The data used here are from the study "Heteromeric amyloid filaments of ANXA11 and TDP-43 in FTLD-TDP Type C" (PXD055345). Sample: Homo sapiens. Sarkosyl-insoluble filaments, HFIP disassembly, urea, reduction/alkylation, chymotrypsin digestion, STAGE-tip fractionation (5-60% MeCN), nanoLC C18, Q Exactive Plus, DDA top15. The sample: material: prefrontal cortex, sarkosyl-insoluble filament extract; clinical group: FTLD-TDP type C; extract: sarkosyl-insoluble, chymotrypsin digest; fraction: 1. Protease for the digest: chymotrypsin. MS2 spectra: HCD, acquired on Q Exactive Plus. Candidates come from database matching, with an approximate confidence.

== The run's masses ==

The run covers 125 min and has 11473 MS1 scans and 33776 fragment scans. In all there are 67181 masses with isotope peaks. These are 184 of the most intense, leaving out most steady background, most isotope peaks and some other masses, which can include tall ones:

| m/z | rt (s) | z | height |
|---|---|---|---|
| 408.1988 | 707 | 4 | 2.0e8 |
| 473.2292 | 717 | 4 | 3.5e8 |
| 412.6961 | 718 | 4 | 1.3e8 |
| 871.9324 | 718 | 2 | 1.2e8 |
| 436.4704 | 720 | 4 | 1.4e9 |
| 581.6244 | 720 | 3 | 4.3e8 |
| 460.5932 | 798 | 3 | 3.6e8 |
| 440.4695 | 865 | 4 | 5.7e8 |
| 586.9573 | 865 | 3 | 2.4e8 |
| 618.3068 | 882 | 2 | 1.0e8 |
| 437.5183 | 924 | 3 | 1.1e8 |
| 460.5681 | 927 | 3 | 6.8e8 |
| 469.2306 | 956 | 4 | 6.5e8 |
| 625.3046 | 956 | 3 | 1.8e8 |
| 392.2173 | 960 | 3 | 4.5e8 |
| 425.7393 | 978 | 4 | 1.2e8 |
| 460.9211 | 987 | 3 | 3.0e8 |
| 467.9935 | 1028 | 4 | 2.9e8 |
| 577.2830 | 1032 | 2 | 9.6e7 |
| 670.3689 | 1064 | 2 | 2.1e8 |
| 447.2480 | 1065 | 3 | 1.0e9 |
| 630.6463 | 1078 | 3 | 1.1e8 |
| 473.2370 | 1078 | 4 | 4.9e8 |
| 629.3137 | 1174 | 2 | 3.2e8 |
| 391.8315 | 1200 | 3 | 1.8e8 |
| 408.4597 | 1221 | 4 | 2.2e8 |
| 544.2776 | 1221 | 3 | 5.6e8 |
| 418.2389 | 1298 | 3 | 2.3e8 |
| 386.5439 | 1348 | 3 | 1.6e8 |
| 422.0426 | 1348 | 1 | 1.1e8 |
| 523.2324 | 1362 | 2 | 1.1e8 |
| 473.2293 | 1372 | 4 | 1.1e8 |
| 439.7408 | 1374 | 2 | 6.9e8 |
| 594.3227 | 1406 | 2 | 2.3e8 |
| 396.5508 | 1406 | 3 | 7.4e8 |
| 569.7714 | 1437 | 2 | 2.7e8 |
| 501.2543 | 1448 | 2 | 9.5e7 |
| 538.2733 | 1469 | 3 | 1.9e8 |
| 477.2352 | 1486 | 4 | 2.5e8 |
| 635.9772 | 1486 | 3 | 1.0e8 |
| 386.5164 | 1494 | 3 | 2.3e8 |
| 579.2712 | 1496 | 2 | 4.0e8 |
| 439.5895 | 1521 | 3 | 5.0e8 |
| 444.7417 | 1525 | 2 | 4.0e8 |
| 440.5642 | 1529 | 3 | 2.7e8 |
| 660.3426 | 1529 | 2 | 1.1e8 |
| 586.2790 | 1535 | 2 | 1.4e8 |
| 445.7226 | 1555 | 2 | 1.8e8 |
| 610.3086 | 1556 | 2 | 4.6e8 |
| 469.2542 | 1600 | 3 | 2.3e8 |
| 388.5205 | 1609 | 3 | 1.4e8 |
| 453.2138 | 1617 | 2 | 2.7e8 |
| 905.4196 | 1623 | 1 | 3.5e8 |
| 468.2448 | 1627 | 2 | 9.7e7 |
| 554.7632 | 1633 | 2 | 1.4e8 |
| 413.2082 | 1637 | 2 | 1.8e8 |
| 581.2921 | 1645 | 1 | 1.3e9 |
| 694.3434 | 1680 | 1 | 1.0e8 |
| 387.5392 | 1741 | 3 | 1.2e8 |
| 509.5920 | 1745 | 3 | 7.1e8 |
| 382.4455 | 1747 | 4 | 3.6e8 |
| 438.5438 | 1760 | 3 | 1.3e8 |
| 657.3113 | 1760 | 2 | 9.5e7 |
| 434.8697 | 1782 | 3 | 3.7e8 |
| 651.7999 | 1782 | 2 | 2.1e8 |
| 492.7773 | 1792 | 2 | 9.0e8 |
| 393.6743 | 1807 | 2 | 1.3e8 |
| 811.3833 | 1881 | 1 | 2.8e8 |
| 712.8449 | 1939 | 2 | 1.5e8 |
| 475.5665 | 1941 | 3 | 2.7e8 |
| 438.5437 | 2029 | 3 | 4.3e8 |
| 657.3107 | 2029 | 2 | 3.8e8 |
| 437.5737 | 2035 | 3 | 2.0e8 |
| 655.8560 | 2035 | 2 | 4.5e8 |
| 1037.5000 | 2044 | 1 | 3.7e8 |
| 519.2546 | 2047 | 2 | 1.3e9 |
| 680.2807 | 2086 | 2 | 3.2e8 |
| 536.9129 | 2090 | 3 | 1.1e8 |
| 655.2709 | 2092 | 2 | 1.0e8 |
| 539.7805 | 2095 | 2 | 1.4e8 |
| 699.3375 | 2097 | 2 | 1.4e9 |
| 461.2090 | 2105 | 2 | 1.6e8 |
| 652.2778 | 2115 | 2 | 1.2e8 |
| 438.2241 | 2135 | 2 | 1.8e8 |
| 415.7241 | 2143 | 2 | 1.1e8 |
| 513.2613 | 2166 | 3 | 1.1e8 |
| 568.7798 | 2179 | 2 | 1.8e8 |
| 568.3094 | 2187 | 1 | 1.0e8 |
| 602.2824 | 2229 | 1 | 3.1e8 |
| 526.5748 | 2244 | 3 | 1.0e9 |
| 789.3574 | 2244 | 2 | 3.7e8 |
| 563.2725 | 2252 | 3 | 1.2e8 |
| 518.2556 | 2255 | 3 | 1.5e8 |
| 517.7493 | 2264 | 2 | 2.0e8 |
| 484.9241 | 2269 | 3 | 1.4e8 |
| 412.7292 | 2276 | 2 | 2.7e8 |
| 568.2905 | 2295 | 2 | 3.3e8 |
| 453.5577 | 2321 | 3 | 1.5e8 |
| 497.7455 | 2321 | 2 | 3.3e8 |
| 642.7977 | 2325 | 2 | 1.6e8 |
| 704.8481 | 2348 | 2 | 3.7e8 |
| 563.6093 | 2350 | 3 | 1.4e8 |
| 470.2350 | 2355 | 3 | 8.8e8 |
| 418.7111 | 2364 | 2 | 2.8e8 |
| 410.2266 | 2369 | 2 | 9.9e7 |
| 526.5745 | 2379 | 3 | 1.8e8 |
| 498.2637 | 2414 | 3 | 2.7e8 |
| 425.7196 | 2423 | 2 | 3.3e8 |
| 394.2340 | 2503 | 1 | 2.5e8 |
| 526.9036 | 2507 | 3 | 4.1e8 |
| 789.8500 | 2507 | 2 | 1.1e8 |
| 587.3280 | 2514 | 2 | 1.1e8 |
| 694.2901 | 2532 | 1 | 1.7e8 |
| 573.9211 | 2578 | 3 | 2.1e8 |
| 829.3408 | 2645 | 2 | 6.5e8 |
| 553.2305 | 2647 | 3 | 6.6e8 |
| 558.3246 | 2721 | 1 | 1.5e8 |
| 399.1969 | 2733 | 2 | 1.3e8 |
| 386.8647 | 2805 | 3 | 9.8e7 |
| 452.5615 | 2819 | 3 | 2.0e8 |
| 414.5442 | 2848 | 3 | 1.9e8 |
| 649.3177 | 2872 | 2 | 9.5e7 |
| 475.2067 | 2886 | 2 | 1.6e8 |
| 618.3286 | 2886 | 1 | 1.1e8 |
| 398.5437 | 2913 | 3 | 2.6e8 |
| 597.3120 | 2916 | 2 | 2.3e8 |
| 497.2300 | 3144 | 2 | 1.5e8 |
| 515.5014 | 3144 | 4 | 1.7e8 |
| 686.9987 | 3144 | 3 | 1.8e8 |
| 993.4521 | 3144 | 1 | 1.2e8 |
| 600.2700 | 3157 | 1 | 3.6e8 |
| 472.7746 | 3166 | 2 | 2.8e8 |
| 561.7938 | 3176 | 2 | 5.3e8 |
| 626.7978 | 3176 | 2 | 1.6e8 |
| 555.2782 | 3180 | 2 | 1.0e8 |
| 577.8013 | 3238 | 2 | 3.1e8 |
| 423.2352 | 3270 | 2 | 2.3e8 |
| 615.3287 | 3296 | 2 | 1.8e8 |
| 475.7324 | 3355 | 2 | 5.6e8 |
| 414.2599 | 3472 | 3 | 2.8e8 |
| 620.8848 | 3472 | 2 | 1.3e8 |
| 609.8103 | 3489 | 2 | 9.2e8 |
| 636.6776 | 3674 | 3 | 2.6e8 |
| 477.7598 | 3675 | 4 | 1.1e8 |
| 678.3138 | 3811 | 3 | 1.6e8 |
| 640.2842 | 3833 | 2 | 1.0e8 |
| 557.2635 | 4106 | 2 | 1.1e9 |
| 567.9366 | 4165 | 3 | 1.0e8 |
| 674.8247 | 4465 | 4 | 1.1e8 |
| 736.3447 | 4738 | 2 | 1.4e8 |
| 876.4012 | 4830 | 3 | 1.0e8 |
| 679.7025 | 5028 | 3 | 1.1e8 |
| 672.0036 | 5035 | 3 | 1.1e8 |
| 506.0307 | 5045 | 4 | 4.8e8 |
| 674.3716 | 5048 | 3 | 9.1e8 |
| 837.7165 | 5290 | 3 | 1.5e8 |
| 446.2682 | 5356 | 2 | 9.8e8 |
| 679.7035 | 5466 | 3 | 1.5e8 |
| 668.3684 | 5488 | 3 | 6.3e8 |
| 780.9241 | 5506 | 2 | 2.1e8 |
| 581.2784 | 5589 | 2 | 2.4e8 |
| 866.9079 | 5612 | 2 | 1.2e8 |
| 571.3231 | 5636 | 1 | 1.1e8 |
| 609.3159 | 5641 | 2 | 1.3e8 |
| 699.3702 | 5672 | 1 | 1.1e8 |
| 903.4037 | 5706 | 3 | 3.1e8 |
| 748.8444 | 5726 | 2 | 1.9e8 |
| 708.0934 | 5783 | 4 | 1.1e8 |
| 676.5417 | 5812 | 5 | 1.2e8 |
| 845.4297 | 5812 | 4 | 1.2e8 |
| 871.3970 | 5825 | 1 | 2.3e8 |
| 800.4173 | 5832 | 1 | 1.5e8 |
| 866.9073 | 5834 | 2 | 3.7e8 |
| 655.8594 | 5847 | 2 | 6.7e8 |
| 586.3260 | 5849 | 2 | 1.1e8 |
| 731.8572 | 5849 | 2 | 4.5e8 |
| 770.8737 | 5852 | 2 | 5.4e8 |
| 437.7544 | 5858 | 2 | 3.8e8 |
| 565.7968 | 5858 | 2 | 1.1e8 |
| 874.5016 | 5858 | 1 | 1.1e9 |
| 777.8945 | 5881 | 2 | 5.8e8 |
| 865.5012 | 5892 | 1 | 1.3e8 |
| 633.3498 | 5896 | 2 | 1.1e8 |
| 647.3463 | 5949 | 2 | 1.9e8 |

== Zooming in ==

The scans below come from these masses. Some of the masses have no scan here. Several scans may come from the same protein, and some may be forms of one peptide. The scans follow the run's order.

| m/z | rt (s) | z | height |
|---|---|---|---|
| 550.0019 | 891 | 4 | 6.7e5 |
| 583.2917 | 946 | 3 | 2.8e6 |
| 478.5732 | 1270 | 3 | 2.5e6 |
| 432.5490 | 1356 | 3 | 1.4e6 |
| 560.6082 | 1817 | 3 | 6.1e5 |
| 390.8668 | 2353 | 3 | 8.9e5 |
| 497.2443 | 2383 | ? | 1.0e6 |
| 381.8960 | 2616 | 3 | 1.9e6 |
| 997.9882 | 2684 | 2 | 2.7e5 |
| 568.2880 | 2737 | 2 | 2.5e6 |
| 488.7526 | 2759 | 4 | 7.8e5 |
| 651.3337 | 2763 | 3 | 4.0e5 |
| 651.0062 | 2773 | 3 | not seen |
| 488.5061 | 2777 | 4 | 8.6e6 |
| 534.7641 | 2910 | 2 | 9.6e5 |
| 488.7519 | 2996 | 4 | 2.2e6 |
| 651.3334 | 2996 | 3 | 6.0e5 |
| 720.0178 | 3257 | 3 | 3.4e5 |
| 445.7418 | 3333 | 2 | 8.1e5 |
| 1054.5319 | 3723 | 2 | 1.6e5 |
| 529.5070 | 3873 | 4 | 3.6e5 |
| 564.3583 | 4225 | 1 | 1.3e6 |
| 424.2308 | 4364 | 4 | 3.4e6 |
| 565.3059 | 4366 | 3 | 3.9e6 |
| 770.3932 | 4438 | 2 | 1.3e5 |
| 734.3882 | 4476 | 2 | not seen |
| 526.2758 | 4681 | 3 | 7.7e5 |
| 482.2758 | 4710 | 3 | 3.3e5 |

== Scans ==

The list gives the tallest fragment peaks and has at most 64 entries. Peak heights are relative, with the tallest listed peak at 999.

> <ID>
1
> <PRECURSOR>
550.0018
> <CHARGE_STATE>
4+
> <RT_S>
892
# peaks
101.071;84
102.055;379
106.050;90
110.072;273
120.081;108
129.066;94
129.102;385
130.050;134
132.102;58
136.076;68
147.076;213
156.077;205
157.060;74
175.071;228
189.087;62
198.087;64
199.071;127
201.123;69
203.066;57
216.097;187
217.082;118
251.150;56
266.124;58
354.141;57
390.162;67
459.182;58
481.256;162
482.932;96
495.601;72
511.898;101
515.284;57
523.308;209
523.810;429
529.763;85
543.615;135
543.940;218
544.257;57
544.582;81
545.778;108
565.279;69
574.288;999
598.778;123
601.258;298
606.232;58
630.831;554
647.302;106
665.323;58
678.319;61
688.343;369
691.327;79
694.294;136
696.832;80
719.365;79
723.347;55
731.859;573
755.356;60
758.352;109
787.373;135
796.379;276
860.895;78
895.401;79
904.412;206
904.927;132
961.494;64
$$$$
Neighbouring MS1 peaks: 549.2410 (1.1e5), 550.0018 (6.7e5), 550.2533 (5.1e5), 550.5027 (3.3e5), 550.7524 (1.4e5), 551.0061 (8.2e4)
Best candidate: SSSQSEESDLGEGGKKRESEA (99%)
Assignments: immonium Q at 101.071, immonium E at 102.055, a(2) at 147.076, b(2)-H2O at 157.060, b(2) at 175.071, int. SE-CO at 189.087, int. SQ-H2O at 198.087, int. SE-H2O at 199.071, int. SD at 203.066, int. SQ at 216.097, int. SE at 217.082, b(4) at 390.162, b(5)-H2O at 459.182, y(9)++ at 481.256, y(10)++ at 545.778, y(11)-H2O++ at 565.279, y(11)++ at 574.288, b(6) at 606.232, y(12)++ at 630.831, y(13)++ at 688.343, y(6) at 719.365, y(14)-NH3++ at 723.347, y(14)++ at 731.859, y(15)-H2O++ at 787.373, y(15)++ at 796.379, y(16)++ at 860.895, y(17)-H2O++ at 895.401, y(17)++ at 904.412, y(9) at 961.494

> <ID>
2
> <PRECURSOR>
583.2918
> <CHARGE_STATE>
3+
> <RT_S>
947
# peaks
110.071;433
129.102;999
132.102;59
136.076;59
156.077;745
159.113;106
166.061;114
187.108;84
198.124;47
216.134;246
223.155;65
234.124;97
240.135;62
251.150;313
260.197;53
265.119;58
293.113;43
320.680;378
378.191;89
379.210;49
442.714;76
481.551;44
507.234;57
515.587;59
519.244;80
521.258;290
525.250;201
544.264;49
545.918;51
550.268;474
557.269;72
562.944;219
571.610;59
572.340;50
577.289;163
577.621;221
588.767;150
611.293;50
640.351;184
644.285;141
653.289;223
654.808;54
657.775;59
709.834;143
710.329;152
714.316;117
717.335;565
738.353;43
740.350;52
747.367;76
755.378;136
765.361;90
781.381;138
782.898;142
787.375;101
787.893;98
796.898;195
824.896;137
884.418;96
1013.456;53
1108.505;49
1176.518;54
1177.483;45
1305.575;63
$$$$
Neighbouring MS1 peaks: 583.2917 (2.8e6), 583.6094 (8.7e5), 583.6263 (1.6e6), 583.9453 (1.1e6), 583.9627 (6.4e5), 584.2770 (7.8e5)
Best candidate: VSKKEYEEDGSRAIH (80%) / VSKKEYEEDGARSIH (10%)
Assignments, taking the likeliest candidate: immonium H at 110.071, immonium Y at 136.076, y(1) at 156.077, a(2) at 159.113, b(2) at 187.108, int. SK-H2O at 198.124, int. SK at 216.134, y(2)-H2O at 251.150, int. EY-CO at 265.119, int. EY at 293.113, y(6)++ at 320.680, y(7)++ at 378.191, y(8)++ at 442.714, y(9)++ at 507.234, y(13)+++ at 521.258, y(14)+++ at 550.268, b(5) at 572.340, precursor-H2O+++ at 577.289, precursor-NH3+++ at 577.621, y(10)++ at 588.767, y(6) at 640.351, y(11)-H2O++ at 644.285, y(11)++ at 653.289, y(12)++ at 717.335, y(7)-NH3 at 738.353, b(13)++ at 740.350, y(7) at 755.378, y(13)++ at 781.381, b(14)-H2O++ at 787.893, b(14)++ at 796.898, y(14)++ at 824.896, y(8) at 884.418, y(9) at 1013.456, b(9) at 1108.505, y(10) at 1176.518, y(11) at 1305.575

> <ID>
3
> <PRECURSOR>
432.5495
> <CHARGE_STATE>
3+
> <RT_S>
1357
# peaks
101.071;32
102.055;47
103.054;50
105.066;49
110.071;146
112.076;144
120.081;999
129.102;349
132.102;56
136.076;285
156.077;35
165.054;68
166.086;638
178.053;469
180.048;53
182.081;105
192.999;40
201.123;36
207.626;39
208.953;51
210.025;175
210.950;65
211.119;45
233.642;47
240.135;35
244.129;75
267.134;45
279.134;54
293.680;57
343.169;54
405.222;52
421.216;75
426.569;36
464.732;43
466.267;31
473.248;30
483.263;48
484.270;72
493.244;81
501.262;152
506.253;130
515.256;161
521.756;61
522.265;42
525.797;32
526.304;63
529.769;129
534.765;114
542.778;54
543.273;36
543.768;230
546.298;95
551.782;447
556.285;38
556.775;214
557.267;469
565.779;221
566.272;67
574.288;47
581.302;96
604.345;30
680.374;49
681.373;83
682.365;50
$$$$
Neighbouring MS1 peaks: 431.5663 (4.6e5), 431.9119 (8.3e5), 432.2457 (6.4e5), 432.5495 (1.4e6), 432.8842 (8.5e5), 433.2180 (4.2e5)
Best candidate: ARDVDQRSTTF (99%)
Assignments: immonium Q at 101.071, immonium F at 120.081, y(1) at 166.086, b(2)-NH3 at 211.119, y(2) at 267.134, b(5)++ at 279.134, b(3) at 343.169, b(7)++ at 421.216, b(8)++ at 464.732, int. QRST at 473.248, b(9)-H2O++ at 506.253, b(9)++ at 515.256, b(10)-H2O++ at 556.775, b(5) at 557.267, b(10)++ at 565.779

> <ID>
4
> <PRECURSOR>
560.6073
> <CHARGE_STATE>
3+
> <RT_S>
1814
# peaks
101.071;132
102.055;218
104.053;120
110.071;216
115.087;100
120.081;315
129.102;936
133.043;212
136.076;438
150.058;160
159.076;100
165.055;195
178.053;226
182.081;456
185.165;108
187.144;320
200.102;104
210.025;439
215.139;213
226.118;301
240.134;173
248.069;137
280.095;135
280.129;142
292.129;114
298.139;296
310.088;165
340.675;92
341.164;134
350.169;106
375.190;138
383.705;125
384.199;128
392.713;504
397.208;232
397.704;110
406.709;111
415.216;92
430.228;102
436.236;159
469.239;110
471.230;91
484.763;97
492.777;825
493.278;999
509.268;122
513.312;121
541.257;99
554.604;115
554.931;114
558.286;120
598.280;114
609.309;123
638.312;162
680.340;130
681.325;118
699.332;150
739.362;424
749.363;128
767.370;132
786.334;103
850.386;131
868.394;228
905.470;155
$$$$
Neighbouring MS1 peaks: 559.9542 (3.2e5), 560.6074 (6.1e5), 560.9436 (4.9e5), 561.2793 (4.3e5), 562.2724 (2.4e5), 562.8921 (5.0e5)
Best candidate: PQKDETLETEKAQY (99%)
Assignments: immonium Q at 101.071, immonium E at 102.055, immonium Y at 136.076, y(1) at 182.081, b(2) at 226.118, y(2)-H2O at 292.129, b(6)-H2O++ at 341.164, b(6)++ at 350.169, b(7)-H2O++ at 397.704, b(7)++ at 406.709, int. TEKA at 430.228, b(4) at 469.239, b(8)++ at 471.230, y(4) at 509.268, precursor-H2O+++ at 554.604, precursor-NH3+++ at 554.931, b(5) at 598.280, y(5) at 638.312, b(6)-H2O at 681.325, b(6) at 699.332, y(6) at 739.362, y(7)-H2O at 850.386, y(7) at 868.394

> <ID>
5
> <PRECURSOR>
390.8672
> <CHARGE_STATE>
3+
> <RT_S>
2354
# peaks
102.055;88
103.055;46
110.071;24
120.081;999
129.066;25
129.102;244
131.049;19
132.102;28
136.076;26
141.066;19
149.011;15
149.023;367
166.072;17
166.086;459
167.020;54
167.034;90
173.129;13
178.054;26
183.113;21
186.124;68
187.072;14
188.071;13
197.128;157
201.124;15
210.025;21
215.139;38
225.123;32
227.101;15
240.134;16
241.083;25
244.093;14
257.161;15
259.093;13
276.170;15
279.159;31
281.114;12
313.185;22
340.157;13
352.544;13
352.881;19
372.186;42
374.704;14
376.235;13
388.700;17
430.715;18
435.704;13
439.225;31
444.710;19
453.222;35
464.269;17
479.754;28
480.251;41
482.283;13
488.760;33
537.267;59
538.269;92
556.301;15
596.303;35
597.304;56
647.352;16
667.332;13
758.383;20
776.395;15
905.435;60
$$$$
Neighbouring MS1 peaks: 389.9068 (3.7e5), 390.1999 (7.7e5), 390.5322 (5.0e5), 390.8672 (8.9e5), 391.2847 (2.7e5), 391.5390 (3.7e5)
Best candidate: KFKNEEEVF at M+1 (99%)
Assignments: immonium E at 102.055, immonium F at 120.081, y(1) at 166.086, int. EE-H2O at 241.083, int. NE at 244.093, int. EE at 259.093, b(2) at 276.170, int. KNE at 372.186, b(6)++ at 388.700, b(7)-NH3++ at 444.710, b(7)++ at 453.222, b(5) at 647.352, b(6)-H2O at 758.383, b(6) at 776.395, b(7) at 905.435

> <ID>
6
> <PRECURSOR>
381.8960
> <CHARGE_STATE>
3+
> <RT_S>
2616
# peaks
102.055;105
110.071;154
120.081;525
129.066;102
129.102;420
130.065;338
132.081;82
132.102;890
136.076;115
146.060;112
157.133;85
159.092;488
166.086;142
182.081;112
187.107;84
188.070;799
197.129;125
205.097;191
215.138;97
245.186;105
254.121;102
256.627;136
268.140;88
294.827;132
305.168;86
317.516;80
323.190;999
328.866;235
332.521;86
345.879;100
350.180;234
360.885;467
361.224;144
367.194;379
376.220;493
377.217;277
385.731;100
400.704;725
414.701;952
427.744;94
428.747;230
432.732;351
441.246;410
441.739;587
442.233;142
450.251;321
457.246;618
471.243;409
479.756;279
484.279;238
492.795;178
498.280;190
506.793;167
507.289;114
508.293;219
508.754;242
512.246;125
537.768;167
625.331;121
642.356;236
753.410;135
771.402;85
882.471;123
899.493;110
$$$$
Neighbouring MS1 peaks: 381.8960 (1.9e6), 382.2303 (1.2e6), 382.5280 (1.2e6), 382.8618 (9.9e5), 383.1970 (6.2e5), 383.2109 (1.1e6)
Best candidate: KERDLKEIL (99%)
Assignments: immonium E at 102.055, y(1) at 132.102, y(2) at 245.186, b(4)-NH3++ at 256.627, precursor-NH3+++ at 376.220, b(6)-NH3++ at 377.217, b(6)++ at 385.731, b(7)-H2O++ at 441.246, b(7)-NH3++ at 441.739, b(7)++ at 450.251, b(8)-NH3++ at 498.280, b(8)++ at 506.793, y(8)++ at 508.293, b(4)-NH3 at 512.246, b(5)-NH3 at 625.331, b(5) at 642.356, b(7)-NH3 at 882.471, b(7) at 899.493

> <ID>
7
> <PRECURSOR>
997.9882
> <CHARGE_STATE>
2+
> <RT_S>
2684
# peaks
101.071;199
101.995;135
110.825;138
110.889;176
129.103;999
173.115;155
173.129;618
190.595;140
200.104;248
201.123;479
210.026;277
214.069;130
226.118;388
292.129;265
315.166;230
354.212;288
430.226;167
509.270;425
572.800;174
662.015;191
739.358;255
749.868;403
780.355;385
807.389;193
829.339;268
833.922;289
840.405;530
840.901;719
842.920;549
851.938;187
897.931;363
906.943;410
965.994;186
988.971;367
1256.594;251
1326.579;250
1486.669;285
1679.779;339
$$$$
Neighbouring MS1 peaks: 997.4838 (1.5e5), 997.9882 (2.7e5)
Best candidate: SINPQKDETLETEKAQY at M+1 (90%)
Assignments: immonium Q at 101.071, a(2) at 173.129, int. AQ at 200.104, b(2) at 201.123, int. PQ at 226.118, y(2)-H2O at 292.129, b(3) at 315.166, int. PQK at 354.212, int. TEKA at 430.226, y(4) at 509.270, y(6) at 739.358, b(14)++ at 807.389, b(15)-H2O++ at 833.922, y(14)++ at 840.405, y(14)++ isotope at 840.901, b(15)++ at 842.920, b(16)-H2O++ at 897.931, b(16)++ at 906.943, precursor-NH3++ at 988.971, y(11) at 1326.579, y(14) at 1679.779

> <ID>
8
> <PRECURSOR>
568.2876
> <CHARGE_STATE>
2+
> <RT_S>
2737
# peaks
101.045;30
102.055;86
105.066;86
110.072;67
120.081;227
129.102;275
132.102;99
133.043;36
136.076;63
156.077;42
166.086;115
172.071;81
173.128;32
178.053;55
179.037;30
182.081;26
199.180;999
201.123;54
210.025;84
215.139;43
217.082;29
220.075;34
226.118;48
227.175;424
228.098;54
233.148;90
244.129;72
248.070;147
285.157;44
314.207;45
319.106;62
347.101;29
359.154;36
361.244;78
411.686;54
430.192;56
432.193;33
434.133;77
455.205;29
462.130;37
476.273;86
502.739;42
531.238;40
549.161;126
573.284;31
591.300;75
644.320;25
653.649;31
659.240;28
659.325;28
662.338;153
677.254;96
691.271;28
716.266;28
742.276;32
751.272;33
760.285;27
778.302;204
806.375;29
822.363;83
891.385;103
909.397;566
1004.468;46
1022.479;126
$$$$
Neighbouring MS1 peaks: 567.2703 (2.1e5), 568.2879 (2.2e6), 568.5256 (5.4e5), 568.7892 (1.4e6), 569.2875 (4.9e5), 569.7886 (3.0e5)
Best candidate: ILSC(+57.02)ADDKTL (99%)
Assignments: y(1) at 132.102, immonium C(cam) at 133.043, int. LS-CO at 173.128, a(2) at 199.180, int. LS at 201.123, y(2)-H2O at 215.139, int. SC(+57.02)-CO at 220.075, b(2) at 227.175, y(2) at 233.148, int. DK at 244.129, int. SC(+57.02) at 248.070, b(3) at 314.207, int. SC(+57.02)A at 319.106, int. C(+57.02)AD at 347.101, int. DDK at 359.154, y(3) at 361.244, y(7)++ at 411.686, int. ADDK at 430.192, int. LSC(+57.02)A at 432.193, int. SC(+57.02)AD at 434.133, y(8)++ at 455.205, int. C(+57.02)ADD at 462.130, y(4) at 476.273, b(9)++ at 502.739, y(5)-H2O at 573.284, y(5) at 591.300, y(6)-H2O at 644.320, y(6) at 662.338, y(7) at 822.363, y(8)-H2O at 891.385, y(8) at 909.397, b(9) at 1004.468, y(9) at 1022.479

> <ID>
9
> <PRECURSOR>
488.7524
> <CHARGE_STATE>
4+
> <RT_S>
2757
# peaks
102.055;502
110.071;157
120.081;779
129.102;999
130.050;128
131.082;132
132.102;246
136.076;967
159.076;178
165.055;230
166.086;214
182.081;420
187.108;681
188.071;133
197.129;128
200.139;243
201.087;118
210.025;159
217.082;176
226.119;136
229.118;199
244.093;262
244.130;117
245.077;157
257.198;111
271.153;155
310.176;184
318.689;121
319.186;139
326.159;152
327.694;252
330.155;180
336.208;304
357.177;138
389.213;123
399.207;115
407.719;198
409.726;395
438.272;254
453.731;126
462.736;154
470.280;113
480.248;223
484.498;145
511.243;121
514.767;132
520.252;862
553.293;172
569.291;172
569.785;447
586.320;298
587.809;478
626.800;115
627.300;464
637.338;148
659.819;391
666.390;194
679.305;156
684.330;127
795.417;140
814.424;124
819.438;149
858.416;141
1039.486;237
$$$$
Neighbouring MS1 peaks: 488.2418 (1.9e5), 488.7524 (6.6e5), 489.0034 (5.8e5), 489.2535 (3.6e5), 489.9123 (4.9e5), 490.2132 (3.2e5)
Best candidate: KKEAELDVN(+0.98)EELDKKY (99%)
Assignments: immonium E at 102.055, b(2)++ at 129.102, immonium Y at 136.076, y(1) at 182.081, int. EA at 201.087, int. N(+0.98)E-CO at 217.082, int. LD at 229.118, int. DK at 244.130, int. N(+0.98)E at 245.077, b(2) at 257.198, y(2) at 310.176, y(6)-H2O++ at 389.213, b(7)-NH3++ at 399.207, b(7)++ at 407.719, y(3) at 438.272, y(7)-H2O++ at 453.731, y(7)++ at 462.736, precursor-NH3++++ at 484.498, y(8)-H2O++ at 511.243, b(9)++ at 514.767, y(8)++ at 520.252, y(4) at 553.293, b(5)-NH3 at 569.291, y(9)++ at 569.785, b(5) at 586.320, y(10)++ at 627.300, y(5) at 666.390, y(6) at 795.417, b(7) at 814.424, y(8) at 1039.486

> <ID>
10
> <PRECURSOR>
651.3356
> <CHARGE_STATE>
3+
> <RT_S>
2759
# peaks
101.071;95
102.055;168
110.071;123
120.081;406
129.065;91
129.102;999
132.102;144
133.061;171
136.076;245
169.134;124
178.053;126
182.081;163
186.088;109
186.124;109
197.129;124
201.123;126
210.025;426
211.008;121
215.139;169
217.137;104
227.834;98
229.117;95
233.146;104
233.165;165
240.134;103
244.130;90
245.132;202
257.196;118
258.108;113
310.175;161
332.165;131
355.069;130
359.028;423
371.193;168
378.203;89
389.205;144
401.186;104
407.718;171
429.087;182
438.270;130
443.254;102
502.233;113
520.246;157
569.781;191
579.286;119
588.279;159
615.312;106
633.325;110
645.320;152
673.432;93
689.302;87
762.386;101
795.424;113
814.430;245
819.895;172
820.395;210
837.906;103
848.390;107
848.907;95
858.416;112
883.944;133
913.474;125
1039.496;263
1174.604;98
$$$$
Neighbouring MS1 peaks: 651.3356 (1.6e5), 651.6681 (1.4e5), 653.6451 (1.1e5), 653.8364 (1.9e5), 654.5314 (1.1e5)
Same neutral mass as scan 9, at another charge and at about the same time. Recurring here: that scan's b(7)++, y(1), y(2), y(3), y(6), y(8), y(8)++ and y(9)++.
Best candidate: KKEAELDVN(+0.98)EELDKKY (85%) / another sequence or form (15%)
Assignments: immonium E at 102.055, b(2)++ at 129.102, immonium Y at 136.076, y(1) at 182.081, b(2) at 257.196, y(2) at 310.175, y(6)-H2O++ at 389.205, b(7)++ at 407.718, y(3) at 438.270, y(8)++ at 520.246, y(9)++ at 569.781, b(10)++ at 579.286, y(6) at 795.424, b(7) at 814.430, y(8) at 1039.496

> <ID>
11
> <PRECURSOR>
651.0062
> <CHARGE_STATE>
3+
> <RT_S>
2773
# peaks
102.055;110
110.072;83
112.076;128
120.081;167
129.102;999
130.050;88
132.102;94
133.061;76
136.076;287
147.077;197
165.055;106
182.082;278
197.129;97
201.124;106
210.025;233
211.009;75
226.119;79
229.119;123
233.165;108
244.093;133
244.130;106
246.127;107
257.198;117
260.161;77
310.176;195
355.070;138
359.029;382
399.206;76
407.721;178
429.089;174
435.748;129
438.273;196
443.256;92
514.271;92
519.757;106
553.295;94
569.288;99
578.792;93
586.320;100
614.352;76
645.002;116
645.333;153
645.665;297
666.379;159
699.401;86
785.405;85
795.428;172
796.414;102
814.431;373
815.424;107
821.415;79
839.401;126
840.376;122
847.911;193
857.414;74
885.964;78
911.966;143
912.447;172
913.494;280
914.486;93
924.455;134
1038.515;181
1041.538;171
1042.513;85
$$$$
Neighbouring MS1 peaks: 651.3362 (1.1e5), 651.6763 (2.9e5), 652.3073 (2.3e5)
Relative to scan 9, the neutral mass is about 0.98 Da lighter. Shared peaks include that scan's b(7), b(7)++, y(1), y(2), y(3), y(4), y(5) and y(6). Moved by the same mass, divided by the ion's charge: that scan's b(9)++ to 514.271, y(8) to 1038.515, y(8)++ to 519.757, y(9)++ to 569.288.
Best candidate: KKEAELDVNEELDKKY (99%)
Assignments: immonium E at 102.055, b(2)++ at 129.102, immonium Y at 136.076, y(2)-NH3++ at 147.077, y(1) at 182.082, int. LD-CO at 201.124, int. LD at 229.119, int. NE at 244.093, int. DK at 244.130, b(2) at 257.198, y(2) at 310.176, b(7)-NH3++ at 399.206, b(7)++ at 407.721, y(3) at 438.273, b(9)++ at 514.271, y(8)++ at 519.757, y(4) at 553.295, y(9)++ at 569.288, b(10)++ at 578.792, b(5) at 586.320, precursor-H2O+++ at 645.002, precursor-NH3+++ at 645.333, precursor-NH3+++ isotope at 645.665, y(5) at 666.379, b(6) at 699.401, y(6) at 795.428, b(7)-H2O at 796.414, b(7) at 814.431, b(14)++ at 821.415, y(14)-NH3++ at 839.401, y(14)++ at 847.911, y(15)++ at 911.966, b(8) at 913.494, y(7) at 924.455, y(8) at 1038.515

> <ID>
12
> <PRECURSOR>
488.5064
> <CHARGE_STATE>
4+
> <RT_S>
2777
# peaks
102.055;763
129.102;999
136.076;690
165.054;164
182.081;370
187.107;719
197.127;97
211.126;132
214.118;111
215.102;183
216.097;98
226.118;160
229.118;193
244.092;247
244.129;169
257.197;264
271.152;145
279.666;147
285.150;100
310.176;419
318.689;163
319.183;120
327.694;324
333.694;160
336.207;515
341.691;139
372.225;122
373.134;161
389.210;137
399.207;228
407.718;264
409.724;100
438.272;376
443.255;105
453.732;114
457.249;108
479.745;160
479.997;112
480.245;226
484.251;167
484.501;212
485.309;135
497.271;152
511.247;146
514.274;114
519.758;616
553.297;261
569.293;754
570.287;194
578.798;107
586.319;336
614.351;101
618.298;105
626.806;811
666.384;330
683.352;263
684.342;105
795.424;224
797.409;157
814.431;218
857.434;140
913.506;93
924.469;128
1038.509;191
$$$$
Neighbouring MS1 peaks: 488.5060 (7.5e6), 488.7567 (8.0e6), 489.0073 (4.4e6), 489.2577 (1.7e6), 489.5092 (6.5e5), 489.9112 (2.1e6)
The same neutral mass as scan 11, in a different charge state and at about the same time. The peaks in common include scan 11's y(3), y(4), y(5), y(6), y(7), y(8), y(8)++ and y(9)++.
Best candidate: KKEAELDVNEELDKKY (99%)
Assignments: immonium E at 102.055, b(2)++ at 129.102, immonium Y at 136.076, y(1) at 182.081, int. DV-CO at 187.107, y(3)-NH3++ at 211.126, int. VN at 214.118, int. DV at 215.102, int. NE-CO at 216.097, int. LD at 229.118, int. NE at 244.092, int. DK at 244.129, b(2) at 257.197, b(5)-NH3++ at 285.150, y(2) at 310.176, y(5)++ at 333.694, b(6)-NH3++ at 341.691, int. DKK at 372.225, int. NEE at 373.134, y(6)-H2O++ at 389.210, b(7)-NH3++ at 399.207, b(7)++ at 407.718, y(3) at 438.272, y(7)-H2O++ at 453.732, b(8)++ at 457.249, precursor-NH3++++ at 484.251, precursor-NH3++++ isotope at 484.501, int. LDKK at 485.309, y(8)-NH3++ at 511.247, b(9)++ at 514.274, y(8)++ at 519.758, y(4) at 553.297, y(9)++ at 569.293, b(10)-NH3++ at 570.287, b(10)++ at 578.798, b(5) at 586.319, y(10)-NH3++ at 618.298, y(10)++ at 626.806, y(5) at 666.384, y(11)++ at 683.352, y(6) at 795.424, b(7)-NH3 at 797.409, b(7) at 814.431, b(8) at 913.506, y(7) at 924.469, y(8) at 1038.509

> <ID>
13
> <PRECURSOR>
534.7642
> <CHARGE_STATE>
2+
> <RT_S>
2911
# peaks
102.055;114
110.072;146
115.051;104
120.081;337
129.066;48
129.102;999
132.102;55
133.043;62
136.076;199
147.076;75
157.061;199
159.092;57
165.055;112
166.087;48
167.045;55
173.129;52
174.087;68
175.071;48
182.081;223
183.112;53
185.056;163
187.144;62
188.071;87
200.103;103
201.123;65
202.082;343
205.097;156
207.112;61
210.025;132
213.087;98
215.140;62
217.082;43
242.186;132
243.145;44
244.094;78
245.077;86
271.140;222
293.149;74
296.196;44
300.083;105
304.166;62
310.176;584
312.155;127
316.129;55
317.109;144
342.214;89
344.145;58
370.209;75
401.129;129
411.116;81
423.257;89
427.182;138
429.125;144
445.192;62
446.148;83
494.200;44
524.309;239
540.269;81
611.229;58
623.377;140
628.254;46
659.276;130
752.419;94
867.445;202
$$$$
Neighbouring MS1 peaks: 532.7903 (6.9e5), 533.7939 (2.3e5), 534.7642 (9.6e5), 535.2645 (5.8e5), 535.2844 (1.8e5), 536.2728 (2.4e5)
Best candidate: SNDEVTIKY (99%)
Assignments: immonium E at 102.055, immonium Y at 136.076, a(2) at 174.087, y(1) at 182.081, b(2)-NH3 at 185.056, b(2) at 202.082, y(2)-NH3 at 293.149, b(3)-NH3 at 300.083, y(2) at 310.176, b(3) at 317.109, int. DEV at 344.145, y(3) at 423.257, b(4)-NH3 at 429.125, int. DEVT at 445.192, b(4) at 446.148, y(4) at 524.309, y(5) at 623.377, b(6)-H2O at 628.254, y(6) at 752.419, y(7) at 867.445

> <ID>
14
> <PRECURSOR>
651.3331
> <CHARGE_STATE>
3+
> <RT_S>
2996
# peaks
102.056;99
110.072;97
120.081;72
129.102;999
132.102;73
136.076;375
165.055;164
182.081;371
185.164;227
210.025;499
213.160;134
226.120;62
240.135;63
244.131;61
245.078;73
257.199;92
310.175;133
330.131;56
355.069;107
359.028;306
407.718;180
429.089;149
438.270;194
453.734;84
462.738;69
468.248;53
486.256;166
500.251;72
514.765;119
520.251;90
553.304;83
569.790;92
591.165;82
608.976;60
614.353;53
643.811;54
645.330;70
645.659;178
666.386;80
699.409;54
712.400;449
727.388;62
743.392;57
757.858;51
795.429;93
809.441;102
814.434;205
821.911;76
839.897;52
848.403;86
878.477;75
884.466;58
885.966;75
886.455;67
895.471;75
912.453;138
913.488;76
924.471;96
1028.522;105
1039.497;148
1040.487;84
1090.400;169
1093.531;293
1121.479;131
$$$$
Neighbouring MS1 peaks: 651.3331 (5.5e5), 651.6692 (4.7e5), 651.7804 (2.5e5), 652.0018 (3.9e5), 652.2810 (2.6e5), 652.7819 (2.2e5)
The same neutral mass as scan 9, at another charge, but 4 min later. The peaks in common include scan 9's y(3), y(4), y(5), y(6), y(7)++, y(8), y(8)++ and y(9)++.
Best candidate: KKEAELDVN(+0.98)EELDKKY (99%)
Assignments: immonium E at 102.056, b(2)++ at 129.102, immonium Y at 136.076, y(1) at 182.081, int. DK at 244.131, int. N(+0.98)E at 245.078, b(2) at 257.199, y(2) at 310.175, int. EAE at 330.131, b(7)++ at 407.718, y(3) at 438.270, y(7)-H2O++ at 453.734, y(7)++ at 462.738, int. ELDK at 486.256, b(9)++ at 514.765, y(8)++ at 520.251, y(4) at 553.304, y(9)++ at 569.790, b(11)++ at 643.811, precursor-H2O+++ at 645.330, precursor-NH3+++ at 645.659, y(5) at 666.386, b(6) at 699.409, b(13)++ at 757.858, y(6) at 795.429, b(7) at 814.434, b(14)++ at 821.911, y(14)-NH3++ at 839.897, y(14)++ at 848.403, b(15)++ at 885.966, b(8)-H2O at 895.471, y(15)++ at 912.453, b(8) at 913.488, y(7) at 924.471, b(9) at 1028.522, y(8) at 1039.497

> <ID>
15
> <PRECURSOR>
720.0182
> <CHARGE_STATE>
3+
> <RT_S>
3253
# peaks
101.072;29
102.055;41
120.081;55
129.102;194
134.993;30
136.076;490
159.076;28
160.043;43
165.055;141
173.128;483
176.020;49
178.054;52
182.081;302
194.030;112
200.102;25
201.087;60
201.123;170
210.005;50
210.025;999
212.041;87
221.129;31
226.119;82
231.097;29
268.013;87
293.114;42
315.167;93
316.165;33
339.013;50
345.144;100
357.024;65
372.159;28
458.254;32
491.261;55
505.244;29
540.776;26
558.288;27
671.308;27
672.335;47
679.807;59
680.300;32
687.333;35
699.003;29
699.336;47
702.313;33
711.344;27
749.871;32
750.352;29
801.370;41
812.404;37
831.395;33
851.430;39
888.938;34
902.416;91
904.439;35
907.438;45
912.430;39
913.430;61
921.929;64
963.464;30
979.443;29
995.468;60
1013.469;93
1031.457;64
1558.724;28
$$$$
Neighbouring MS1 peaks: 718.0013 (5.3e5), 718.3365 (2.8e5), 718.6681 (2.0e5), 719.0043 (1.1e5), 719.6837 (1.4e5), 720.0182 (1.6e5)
Best candidate: SINPQKDETLETEKAQYY at M+1 (99%)
Assignments: immonium Q at 101.072, immonium E at 102.055, immonium Y at 136.076, a(2) at 173.128, y(1) at 182.081, int. AQ at 200.102, b(2) at 201.123, int. PQ at 226.119, int. ET at 231.097, b(3) at 315.167, y(2) at 345.144, int. KAQY at 491.261, y(5) at 672.335, y(6) at 801.370, y(7) at 902.416, b(8) at 912.430, y(15)-NH3++ at 913.430, y(15)++ at 921.929, b(9)-H2O at 995.468, y(8)-H2O at 1013.469, y(8) at 1031.457

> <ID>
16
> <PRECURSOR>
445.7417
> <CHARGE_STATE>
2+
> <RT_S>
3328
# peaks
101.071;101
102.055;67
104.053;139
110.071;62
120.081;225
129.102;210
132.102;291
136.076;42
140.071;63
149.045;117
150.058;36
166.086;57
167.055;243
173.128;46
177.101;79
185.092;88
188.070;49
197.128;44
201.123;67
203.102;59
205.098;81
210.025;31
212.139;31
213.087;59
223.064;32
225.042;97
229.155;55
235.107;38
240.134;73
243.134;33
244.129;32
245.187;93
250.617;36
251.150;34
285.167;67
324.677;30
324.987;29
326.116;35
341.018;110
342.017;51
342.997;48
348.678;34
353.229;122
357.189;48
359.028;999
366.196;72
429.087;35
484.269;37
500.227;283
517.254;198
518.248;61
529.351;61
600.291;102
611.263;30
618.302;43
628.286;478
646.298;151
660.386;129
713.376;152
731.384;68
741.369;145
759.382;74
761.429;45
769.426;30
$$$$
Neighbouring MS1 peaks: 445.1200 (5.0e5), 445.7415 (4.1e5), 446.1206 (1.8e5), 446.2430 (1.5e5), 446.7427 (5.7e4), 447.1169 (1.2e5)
Best candidate: ETMRQIL (95%)
Assignments: immonium Q at 101.071, a(1) at 102.055, immonium M at 104.053, y(1) at 132.102, a(2) at 203.102, b(2)-H2O at 213.087, y(2) at 245.187, b(4)-H2O++ at 250.617, b(4)-H2O at 500.227, int. TMRQ at 517.254, y(4) at 529.351, a(5) at 618.302, b(5)-H2O at 628.286, b(5) at 646.298, y(5) at 660.386, a(6) at 731.384, b(6)-H2O at 741.369, b(6) at 759.382, y(6) at 761.429

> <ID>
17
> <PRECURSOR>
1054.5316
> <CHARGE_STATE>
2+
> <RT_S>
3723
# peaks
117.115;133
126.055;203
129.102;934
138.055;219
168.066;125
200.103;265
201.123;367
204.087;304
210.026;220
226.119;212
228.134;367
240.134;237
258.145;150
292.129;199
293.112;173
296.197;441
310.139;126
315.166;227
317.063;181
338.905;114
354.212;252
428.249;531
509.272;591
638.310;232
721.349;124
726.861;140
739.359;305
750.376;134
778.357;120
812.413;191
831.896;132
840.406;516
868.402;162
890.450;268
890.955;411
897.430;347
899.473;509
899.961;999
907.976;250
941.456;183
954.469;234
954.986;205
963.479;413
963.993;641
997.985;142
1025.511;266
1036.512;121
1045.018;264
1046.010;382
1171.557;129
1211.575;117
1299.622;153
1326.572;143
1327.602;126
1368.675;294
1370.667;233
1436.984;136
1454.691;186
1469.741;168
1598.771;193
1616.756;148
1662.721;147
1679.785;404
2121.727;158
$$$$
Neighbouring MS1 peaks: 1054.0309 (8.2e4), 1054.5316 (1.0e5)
Best candidate: LSINPQKDETLETEKAQY at M+1 (99%)
Assignments: int. AQ at 200.103, b(2) at 201.123, int. PQ at 226.119, int. IN at 228.134, int. EK-H2O at 240.134, int. EK at 258.145, y(2)-H2O at 292.129, y(2)-NH3 at 293.112, b(3)-H2O at 296.197, y(2) at 310.139, int. SIN at 315.166, int. PQK at 354.212, b(4) at 428.249, y(4) at 509.272, y(5) at 638.310, y(6)-H2O at 721.349, b(13)-NH3++ at 726.861, y(6) at 739.359, y(14)-NH3++ at 831.896, y(14)++ at 840.406, y(7) at 868.402, b(16)-H2O++ at 890.450, b(16)-NH3++ at 890.955, y(15)++ at 897.430, b(16)++ at 899.473, b(17)-NH3++ at 954.986, b(17)++ at 963.479, b(9) at 1025.511, precursor-H2O++ at 1045.018, y(10) at 1211.575, b(12) at 1368.675, y(12) at 1454.691, b(13) at 1469.741, b(14) at 1598.771, y(14) at 1679.785

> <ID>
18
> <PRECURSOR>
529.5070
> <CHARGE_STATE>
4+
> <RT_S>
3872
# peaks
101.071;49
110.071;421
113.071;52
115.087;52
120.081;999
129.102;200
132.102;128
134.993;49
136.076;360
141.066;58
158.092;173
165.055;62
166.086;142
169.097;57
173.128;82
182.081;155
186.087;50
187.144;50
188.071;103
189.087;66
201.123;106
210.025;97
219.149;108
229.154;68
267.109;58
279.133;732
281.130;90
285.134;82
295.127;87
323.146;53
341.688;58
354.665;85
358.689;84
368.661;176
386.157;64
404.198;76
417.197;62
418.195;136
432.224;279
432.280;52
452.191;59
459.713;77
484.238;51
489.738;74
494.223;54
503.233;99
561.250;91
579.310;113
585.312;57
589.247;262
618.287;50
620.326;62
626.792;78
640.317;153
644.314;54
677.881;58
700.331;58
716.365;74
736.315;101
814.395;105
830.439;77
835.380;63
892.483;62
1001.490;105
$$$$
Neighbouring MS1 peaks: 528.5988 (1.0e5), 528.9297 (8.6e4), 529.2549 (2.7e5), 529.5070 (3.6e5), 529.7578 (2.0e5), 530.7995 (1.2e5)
Best candidate: NAHEHFVTSLDFHKTAPY at M+1 (99%)
Assignments: immonium H at 110.071, immonium F at 120.081, immonium Y at 136.076, a(2) at 158.092, int. AP at 169.097, int. VT-CO at 173.128, y(1) at 182.081, b(2) at 186.087, int. TS at 189.087, int. VT at 201.123, int. HE at 267.109, y(2) at 279.133, int. HF at 285.134, b(5)++ at 295.127, b(3) at 323.146, y(6)++ at 358.689, b(6)++ at 368.661, int. TSLD at 417.197, b(7)++ at 418.195, y(7)++ at 432.224, b(4) at 452.191, b(8)-H2O++ at 459.713, y(8)++ at 489.738, b(9)-H2O++ at 503.233, a(5) at 561.250, y(5) at 579.310, b(5) at 589.247, y(11)++ at 640.317, y(6) at 716.365, b(6) at 736.315, b(7) at 835.380

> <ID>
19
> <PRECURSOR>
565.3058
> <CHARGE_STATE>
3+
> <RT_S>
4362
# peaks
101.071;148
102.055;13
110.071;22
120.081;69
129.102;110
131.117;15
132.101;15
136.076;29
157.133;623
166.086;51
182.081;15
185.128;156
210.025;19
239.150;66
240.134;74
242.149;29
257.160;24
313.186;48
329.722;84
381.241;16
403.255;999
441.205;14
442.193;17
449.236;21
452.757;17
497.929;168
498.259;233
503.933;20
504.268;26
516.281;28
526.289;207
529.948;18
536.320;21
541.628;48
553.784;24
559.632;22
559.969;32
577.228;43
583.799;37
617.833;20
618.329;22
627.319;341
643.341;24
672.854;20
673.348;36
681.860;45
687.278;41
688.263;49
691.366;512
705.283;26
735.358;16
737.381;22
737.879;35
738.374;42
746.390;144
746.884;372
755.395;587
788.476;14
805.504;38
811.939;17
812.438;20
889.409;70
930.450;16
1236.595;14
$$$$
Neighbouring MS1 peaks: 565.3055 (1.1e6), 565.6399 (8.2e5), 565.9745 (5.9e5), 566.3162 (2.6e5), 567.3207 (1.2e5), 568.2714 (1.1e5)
Best candidate: AIQKSDMDLRRTLF (99%)
Assignments: immonium Q at 101.071, immonium F at 120.081, a(2) at 157.133, y(1) at 166.086, b(2) at 185.128, int. IQ at 242.149, int. QK at 257.160, b(3) at 313.186, y(6)++ at 403.255, y(12)+++ at 503.933, y(12)+++ isotope at 504.268, y(8)++ at 526.289, y(4) at 536.320, y(13)+++ at 541.628, precursor-NH3+++ at 559.632, precursor-NH3+++ isotope at 559.969, y(9)++ at 583.799, y(10)++ at 627.319, b(6) at 643.341, y(11)++ at 691.366, y(12)-H2O++ at 746.390, y(12)-NH3++ at 746.884, y(12)++ at 755.395, y(6)-NH3 at 788.476, y(6) at 805.504, y(13)++ at 811.939, y(13)++ isotope at 812.438, b(8) at 889.409, y(10)-NH3 at 1236.595

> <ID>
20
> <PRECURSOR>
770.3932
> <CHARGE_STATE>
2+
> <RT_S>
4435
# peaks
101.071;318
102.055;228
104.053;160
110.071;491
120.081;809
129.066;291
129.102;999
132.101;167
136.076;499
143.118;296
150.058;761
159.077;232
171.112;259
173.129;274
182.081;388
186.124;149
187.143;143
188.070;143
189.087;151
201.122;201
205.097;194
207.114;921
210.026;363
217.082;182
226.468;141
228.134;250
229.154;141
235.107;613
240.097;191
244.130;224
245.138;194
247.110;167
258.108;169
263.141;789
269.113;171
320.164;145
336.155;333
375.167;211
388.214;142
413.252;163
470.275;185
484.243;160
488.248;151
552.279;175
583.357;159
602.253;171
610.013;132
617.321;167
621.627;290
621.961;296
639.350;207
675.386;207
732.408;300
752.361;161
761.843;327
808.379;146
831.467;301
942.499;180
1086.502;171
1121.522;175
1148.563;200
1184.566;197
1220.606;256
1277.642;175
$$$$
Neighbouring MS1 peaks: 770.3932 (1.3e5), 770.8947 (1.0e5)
Best candidate: SFTGSTQVGKQVGLM (99%)
Assignments: immonium Q at 101.071, immonium M at 104.053, immonium F at 120.081, y(1) at 150.058, a(2) at 207.114, b(2) at 235.107, y(2) at 263.141, y(3) at 320.164, b(3) at 336.155, b(4)-H2O at 375.167, int. QVGK at 413.252, b(10)-H2O++ at 488.248, b(11)-H2O++ at 552.279, y(6) at 675.386, y(7) at 732.408, b(8) at 808.379, y(8) at 831.467, y(9)-NH3 at 942.499, b(12) at 1220.606, b(13) at 1277.642

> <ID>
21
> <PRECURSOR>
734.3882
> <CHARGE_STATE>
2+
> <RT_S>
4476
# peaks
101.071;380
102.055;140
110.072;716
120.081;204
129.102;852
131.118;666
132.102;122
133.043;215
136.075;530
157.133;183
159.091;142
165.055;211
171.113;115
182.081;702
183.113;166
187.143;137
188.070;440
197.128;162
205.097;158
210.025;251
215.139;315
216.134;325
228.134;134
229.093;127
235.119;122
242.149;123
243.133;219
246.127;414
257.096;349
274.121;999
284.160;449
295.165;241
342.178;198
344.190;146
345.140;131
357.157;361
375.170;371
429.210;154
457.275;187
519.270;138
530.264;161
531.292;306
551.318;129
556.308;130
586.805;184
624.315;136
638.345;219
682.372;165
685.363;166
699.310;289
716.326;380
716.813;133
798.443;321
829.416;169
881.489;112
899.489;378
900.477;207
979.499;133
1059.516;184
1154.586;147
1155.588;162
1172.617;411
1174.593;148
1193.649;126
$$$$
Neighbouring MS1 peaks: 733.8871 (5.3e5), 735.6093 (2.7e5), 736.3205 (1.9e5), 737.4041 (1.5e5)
Best candidate: IC(+57.02)TINNISKQIY at M+1 (99%)
Assignments: immonium Q at 101.071, immonium C(cam) at 133.043, immonium Y at 136.075, y(1) at 182.081, a(2) at 246.127, b(2) at 274.121, y(2) at 295.165, int. INN at 342.178, int. SKQ at 344.190, b(3)-H2O at 357.157, b(3) at 375.170, int. NNIS at 429.210, int. ISKQ at 457.275, y(4) at 551.318, b(10)++ at 586.805, y(5) at 638.345, b(6)-NH3 at 699.310, b(6) at 716.326, b(7) at 829.416, b(10)-H2O at 1154.586, b(10)-NH3 at 1155.588, b(10) at 1172.617, y(10) at 1193.649

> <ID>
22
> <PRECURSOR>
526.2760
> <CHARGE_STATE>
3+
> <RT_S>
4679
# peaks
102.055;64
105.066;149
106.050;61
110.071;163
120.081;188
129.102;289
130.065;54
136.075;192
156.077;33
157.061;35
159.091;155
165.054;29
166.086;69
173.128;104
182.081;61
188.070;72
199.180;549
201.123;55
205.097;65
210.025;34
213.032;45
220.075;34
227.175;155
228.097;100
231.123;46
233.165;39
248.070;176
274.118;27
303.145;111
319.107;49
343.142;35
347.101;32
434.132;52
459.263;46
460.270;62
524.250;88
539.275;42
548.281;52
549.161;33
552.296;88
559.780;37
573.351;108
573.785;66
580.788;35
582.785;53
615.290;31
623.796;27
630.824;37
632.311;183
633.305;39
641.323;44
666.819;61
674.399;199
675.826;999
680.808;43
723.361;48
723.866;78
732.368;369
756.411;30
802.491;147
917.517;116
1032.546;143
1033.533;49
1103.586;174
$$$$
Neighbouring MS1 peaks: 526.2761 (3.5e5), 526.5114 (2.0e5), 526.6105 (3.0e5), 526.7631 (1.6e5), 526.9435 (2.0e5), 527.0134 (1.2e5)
Relative to scan 8, this peptide measures about 441.25 Da heavier. Shared peaks include scan 8's b(2). Moved by the same mass: that scan's y(1) to 573.351 (y(4) here), y(2) to 674.399 (y(5) here), y(3) to 802.491 (y(6) here), y(4) to 917.517 (y(7) here), y(5) to 1032.546 (y(8) here).
Best candidate: ILSC(+57.02)ADDKTLRVW (99%)
Assignments: immonium W at 159.091, int. LS-CO at 173.128, a(2) at 199.180, int. LS at 201.123, y(1) at 205.097, int. SC(+57.02)-CO at 220.075, b(2) at 227.175, int. SC(+57.02) at 248.070, int. SC(+57.02)A at 319.107, int. C(+57.02)AD at 347.101, int. SC(+57.02)AD at 434.132, y(7)++ at 459.263, y(3) at 460.270, y(9)++ at 552.296, y(4) at 573.351, y(10)-NH3++ at 623.796, y(10)++ at 632.311, y(11)-H2O++ at 666.819, y(5) at 674.399, y(11)++ at 675.826, y(12)-H2O++ at 723.361, y(12)-H2O++ isotope at 723.866, y(12)++ at 732.368, y(6) at 802.491, y(7) at 917.517, y(8) at 1032.546, y(9) at 1103.586

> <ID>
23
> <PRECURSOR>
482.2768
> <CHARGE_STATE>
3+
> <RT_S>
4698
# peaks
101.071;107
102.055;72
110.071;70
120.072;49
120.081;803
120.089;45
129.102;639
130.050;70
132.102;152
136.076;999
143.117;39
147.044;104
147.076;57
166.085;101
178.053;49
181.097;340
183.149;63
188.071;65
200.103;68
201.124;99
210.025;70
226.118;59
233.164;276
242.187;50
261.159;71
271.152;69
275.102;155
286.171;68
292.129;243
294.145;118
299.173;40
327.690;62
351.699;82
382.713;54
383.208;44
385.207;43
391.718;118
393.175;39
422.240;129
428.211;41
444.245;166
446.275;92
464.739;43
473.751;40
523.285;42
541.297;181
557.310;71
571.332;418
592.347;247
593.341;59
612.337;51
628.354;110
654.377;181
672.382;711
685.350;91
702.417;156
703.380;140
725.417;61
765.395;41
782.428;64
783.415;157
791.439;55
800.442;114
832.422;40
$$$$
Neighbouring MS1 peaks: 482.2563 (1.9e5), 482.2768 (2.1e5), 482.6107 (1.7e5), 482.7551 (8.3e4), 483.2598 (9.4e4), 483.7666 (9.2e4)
Best candidate: SKDLPLAQGIKFQ (99%)
Assignments: immonium Q at 101.071, immonium F at 120.081, y(1)-NH3 at 130.050, y(1) at 147.076, b(3)++ at 166.085, b(5)++ at 271.152, y(2) at 294.145, int. QGI at 299.173, b(6)++ at 327.690, y(3) at 422.240, b(4) at 444.245, int. GIKF at 446.275, b(5)-H2O at 523.285, b(5) at 541.297, y(5) at 592.347, b(6) at 654.377, y(6)-NH3 at 703.380, b(7) at 725.417, y(7) at 791.439

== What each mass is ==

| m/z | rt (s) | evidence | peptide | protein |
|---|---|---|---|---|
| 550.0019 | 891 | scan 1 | SSSQSEESDLGEGGKKRESEA | APPL1 |
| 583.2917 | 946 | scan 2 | VSKKEYEEDGSRAIH (uncertain) | - |
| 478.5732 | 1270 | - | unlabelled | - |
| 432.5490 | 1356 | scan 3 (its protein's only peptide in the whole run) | ARDVDQRSTTF | GPS1 (rests on one peptide) |
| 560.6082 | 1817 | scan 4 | PQKDETLETEKAQY | ACTR1A |
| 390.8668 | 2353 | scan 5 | KFKNEEEVF at M+1 | ALDH7A1 |
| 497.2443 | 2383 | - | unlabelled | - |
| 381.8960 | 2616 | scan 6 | KERDLKEIL | APPL1 |
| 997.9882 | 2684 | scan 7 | SINPQKDETLETEKAQY at M+1 | ACTR1A |
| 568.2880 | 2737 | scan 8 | ILSC(+57.02)ADDKTL | PAFAH1B1 |
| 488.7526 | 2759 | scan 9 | KKEAELDVN(+0.98)EELDKKY | PAFAH1B1 |
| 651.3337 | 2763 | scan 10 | KKEAELDVN(+0.98)EELDKKY | PAFAH1B1 |
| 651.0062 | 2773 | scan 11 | KKEAELDVNEELDKKY | PAFAH1B1 |
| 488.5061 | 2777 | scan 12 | KKEAELDVNEELDKKY | PAFAH1B1 |
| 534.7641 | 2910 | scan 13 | SNDEVTIKY | TFG |
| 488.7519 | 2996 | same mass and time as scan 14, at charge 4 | KKEAELDVN(+0.98)EELDKKY | PAFAH1B1 |
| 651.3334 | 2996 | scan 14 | KKEAELDVN(+0.98)EELDKKY | PAFAH1B1 |
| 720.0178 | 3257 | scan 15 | SINPQKDETLETEKAQYY at M+1 | ACTR1A |
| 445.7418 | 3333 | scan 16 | ETMRQIL | APPL1 |
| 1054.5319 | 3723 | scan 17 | LSINPQKDETLETEKAQY at M+1 | ACTR1A |
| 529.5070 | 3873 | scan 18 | NAHEHFVTSLDFHKTAPY at M+1 | PAFAH1B1 |
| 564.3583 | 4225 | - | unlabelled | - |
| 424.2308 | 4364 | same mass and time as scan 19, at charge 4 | AIQKSDMDLRRTLF | ACTR1A |
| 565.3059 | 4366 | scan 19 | AIQKSDMDLRRTLF | ACTR1A |
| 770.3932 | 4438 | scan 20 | SFTGSTQVGKQVGLM | ALDH7A1 |
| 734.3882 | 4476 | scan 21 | IC(+57.02)TINNISKQIY at M+1 | APPL1 |
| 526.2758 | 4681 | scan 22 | ILSC(+57.02)ADDKTLRVW | PAFAH1B1 |
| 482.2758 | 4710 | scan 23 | SKDLPLAQGIKFQ | ALDH7A1 |

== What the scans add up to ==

- Scans 1, 6, 16 and 21: 4 peptides of DCC-interacting protein 13-alpha (APPL1, Q9UKG1). These scans cover residues 119-127, 367-378, 523-529 and 689-709 of its 709 residues.
- Scans 4, 7, 15, 17 and 19: 5 peptides of Alpha-centractin (ACTR1A, P61163). These scans cover residues 224-242 and 282-295 of its 376 residues.
- Scans 5, 20 and 23: 3 peptides of Alpha-aminoadipic semialdehyde dehydrogenase (ALDH7A1, P49419). These scans cover residues 271-285, 437-445 and 527-539 of its 539 residues.
- Scans 8, 9, 10, 11, 12, 14, 18 and 22: 4 peptides of Platelet-activating factor acetylhydrolase IB subunit beta (PAFAH1B1, P43034). These scans cover residues 32-47, 353-365 and 377-394 of its 410 residues.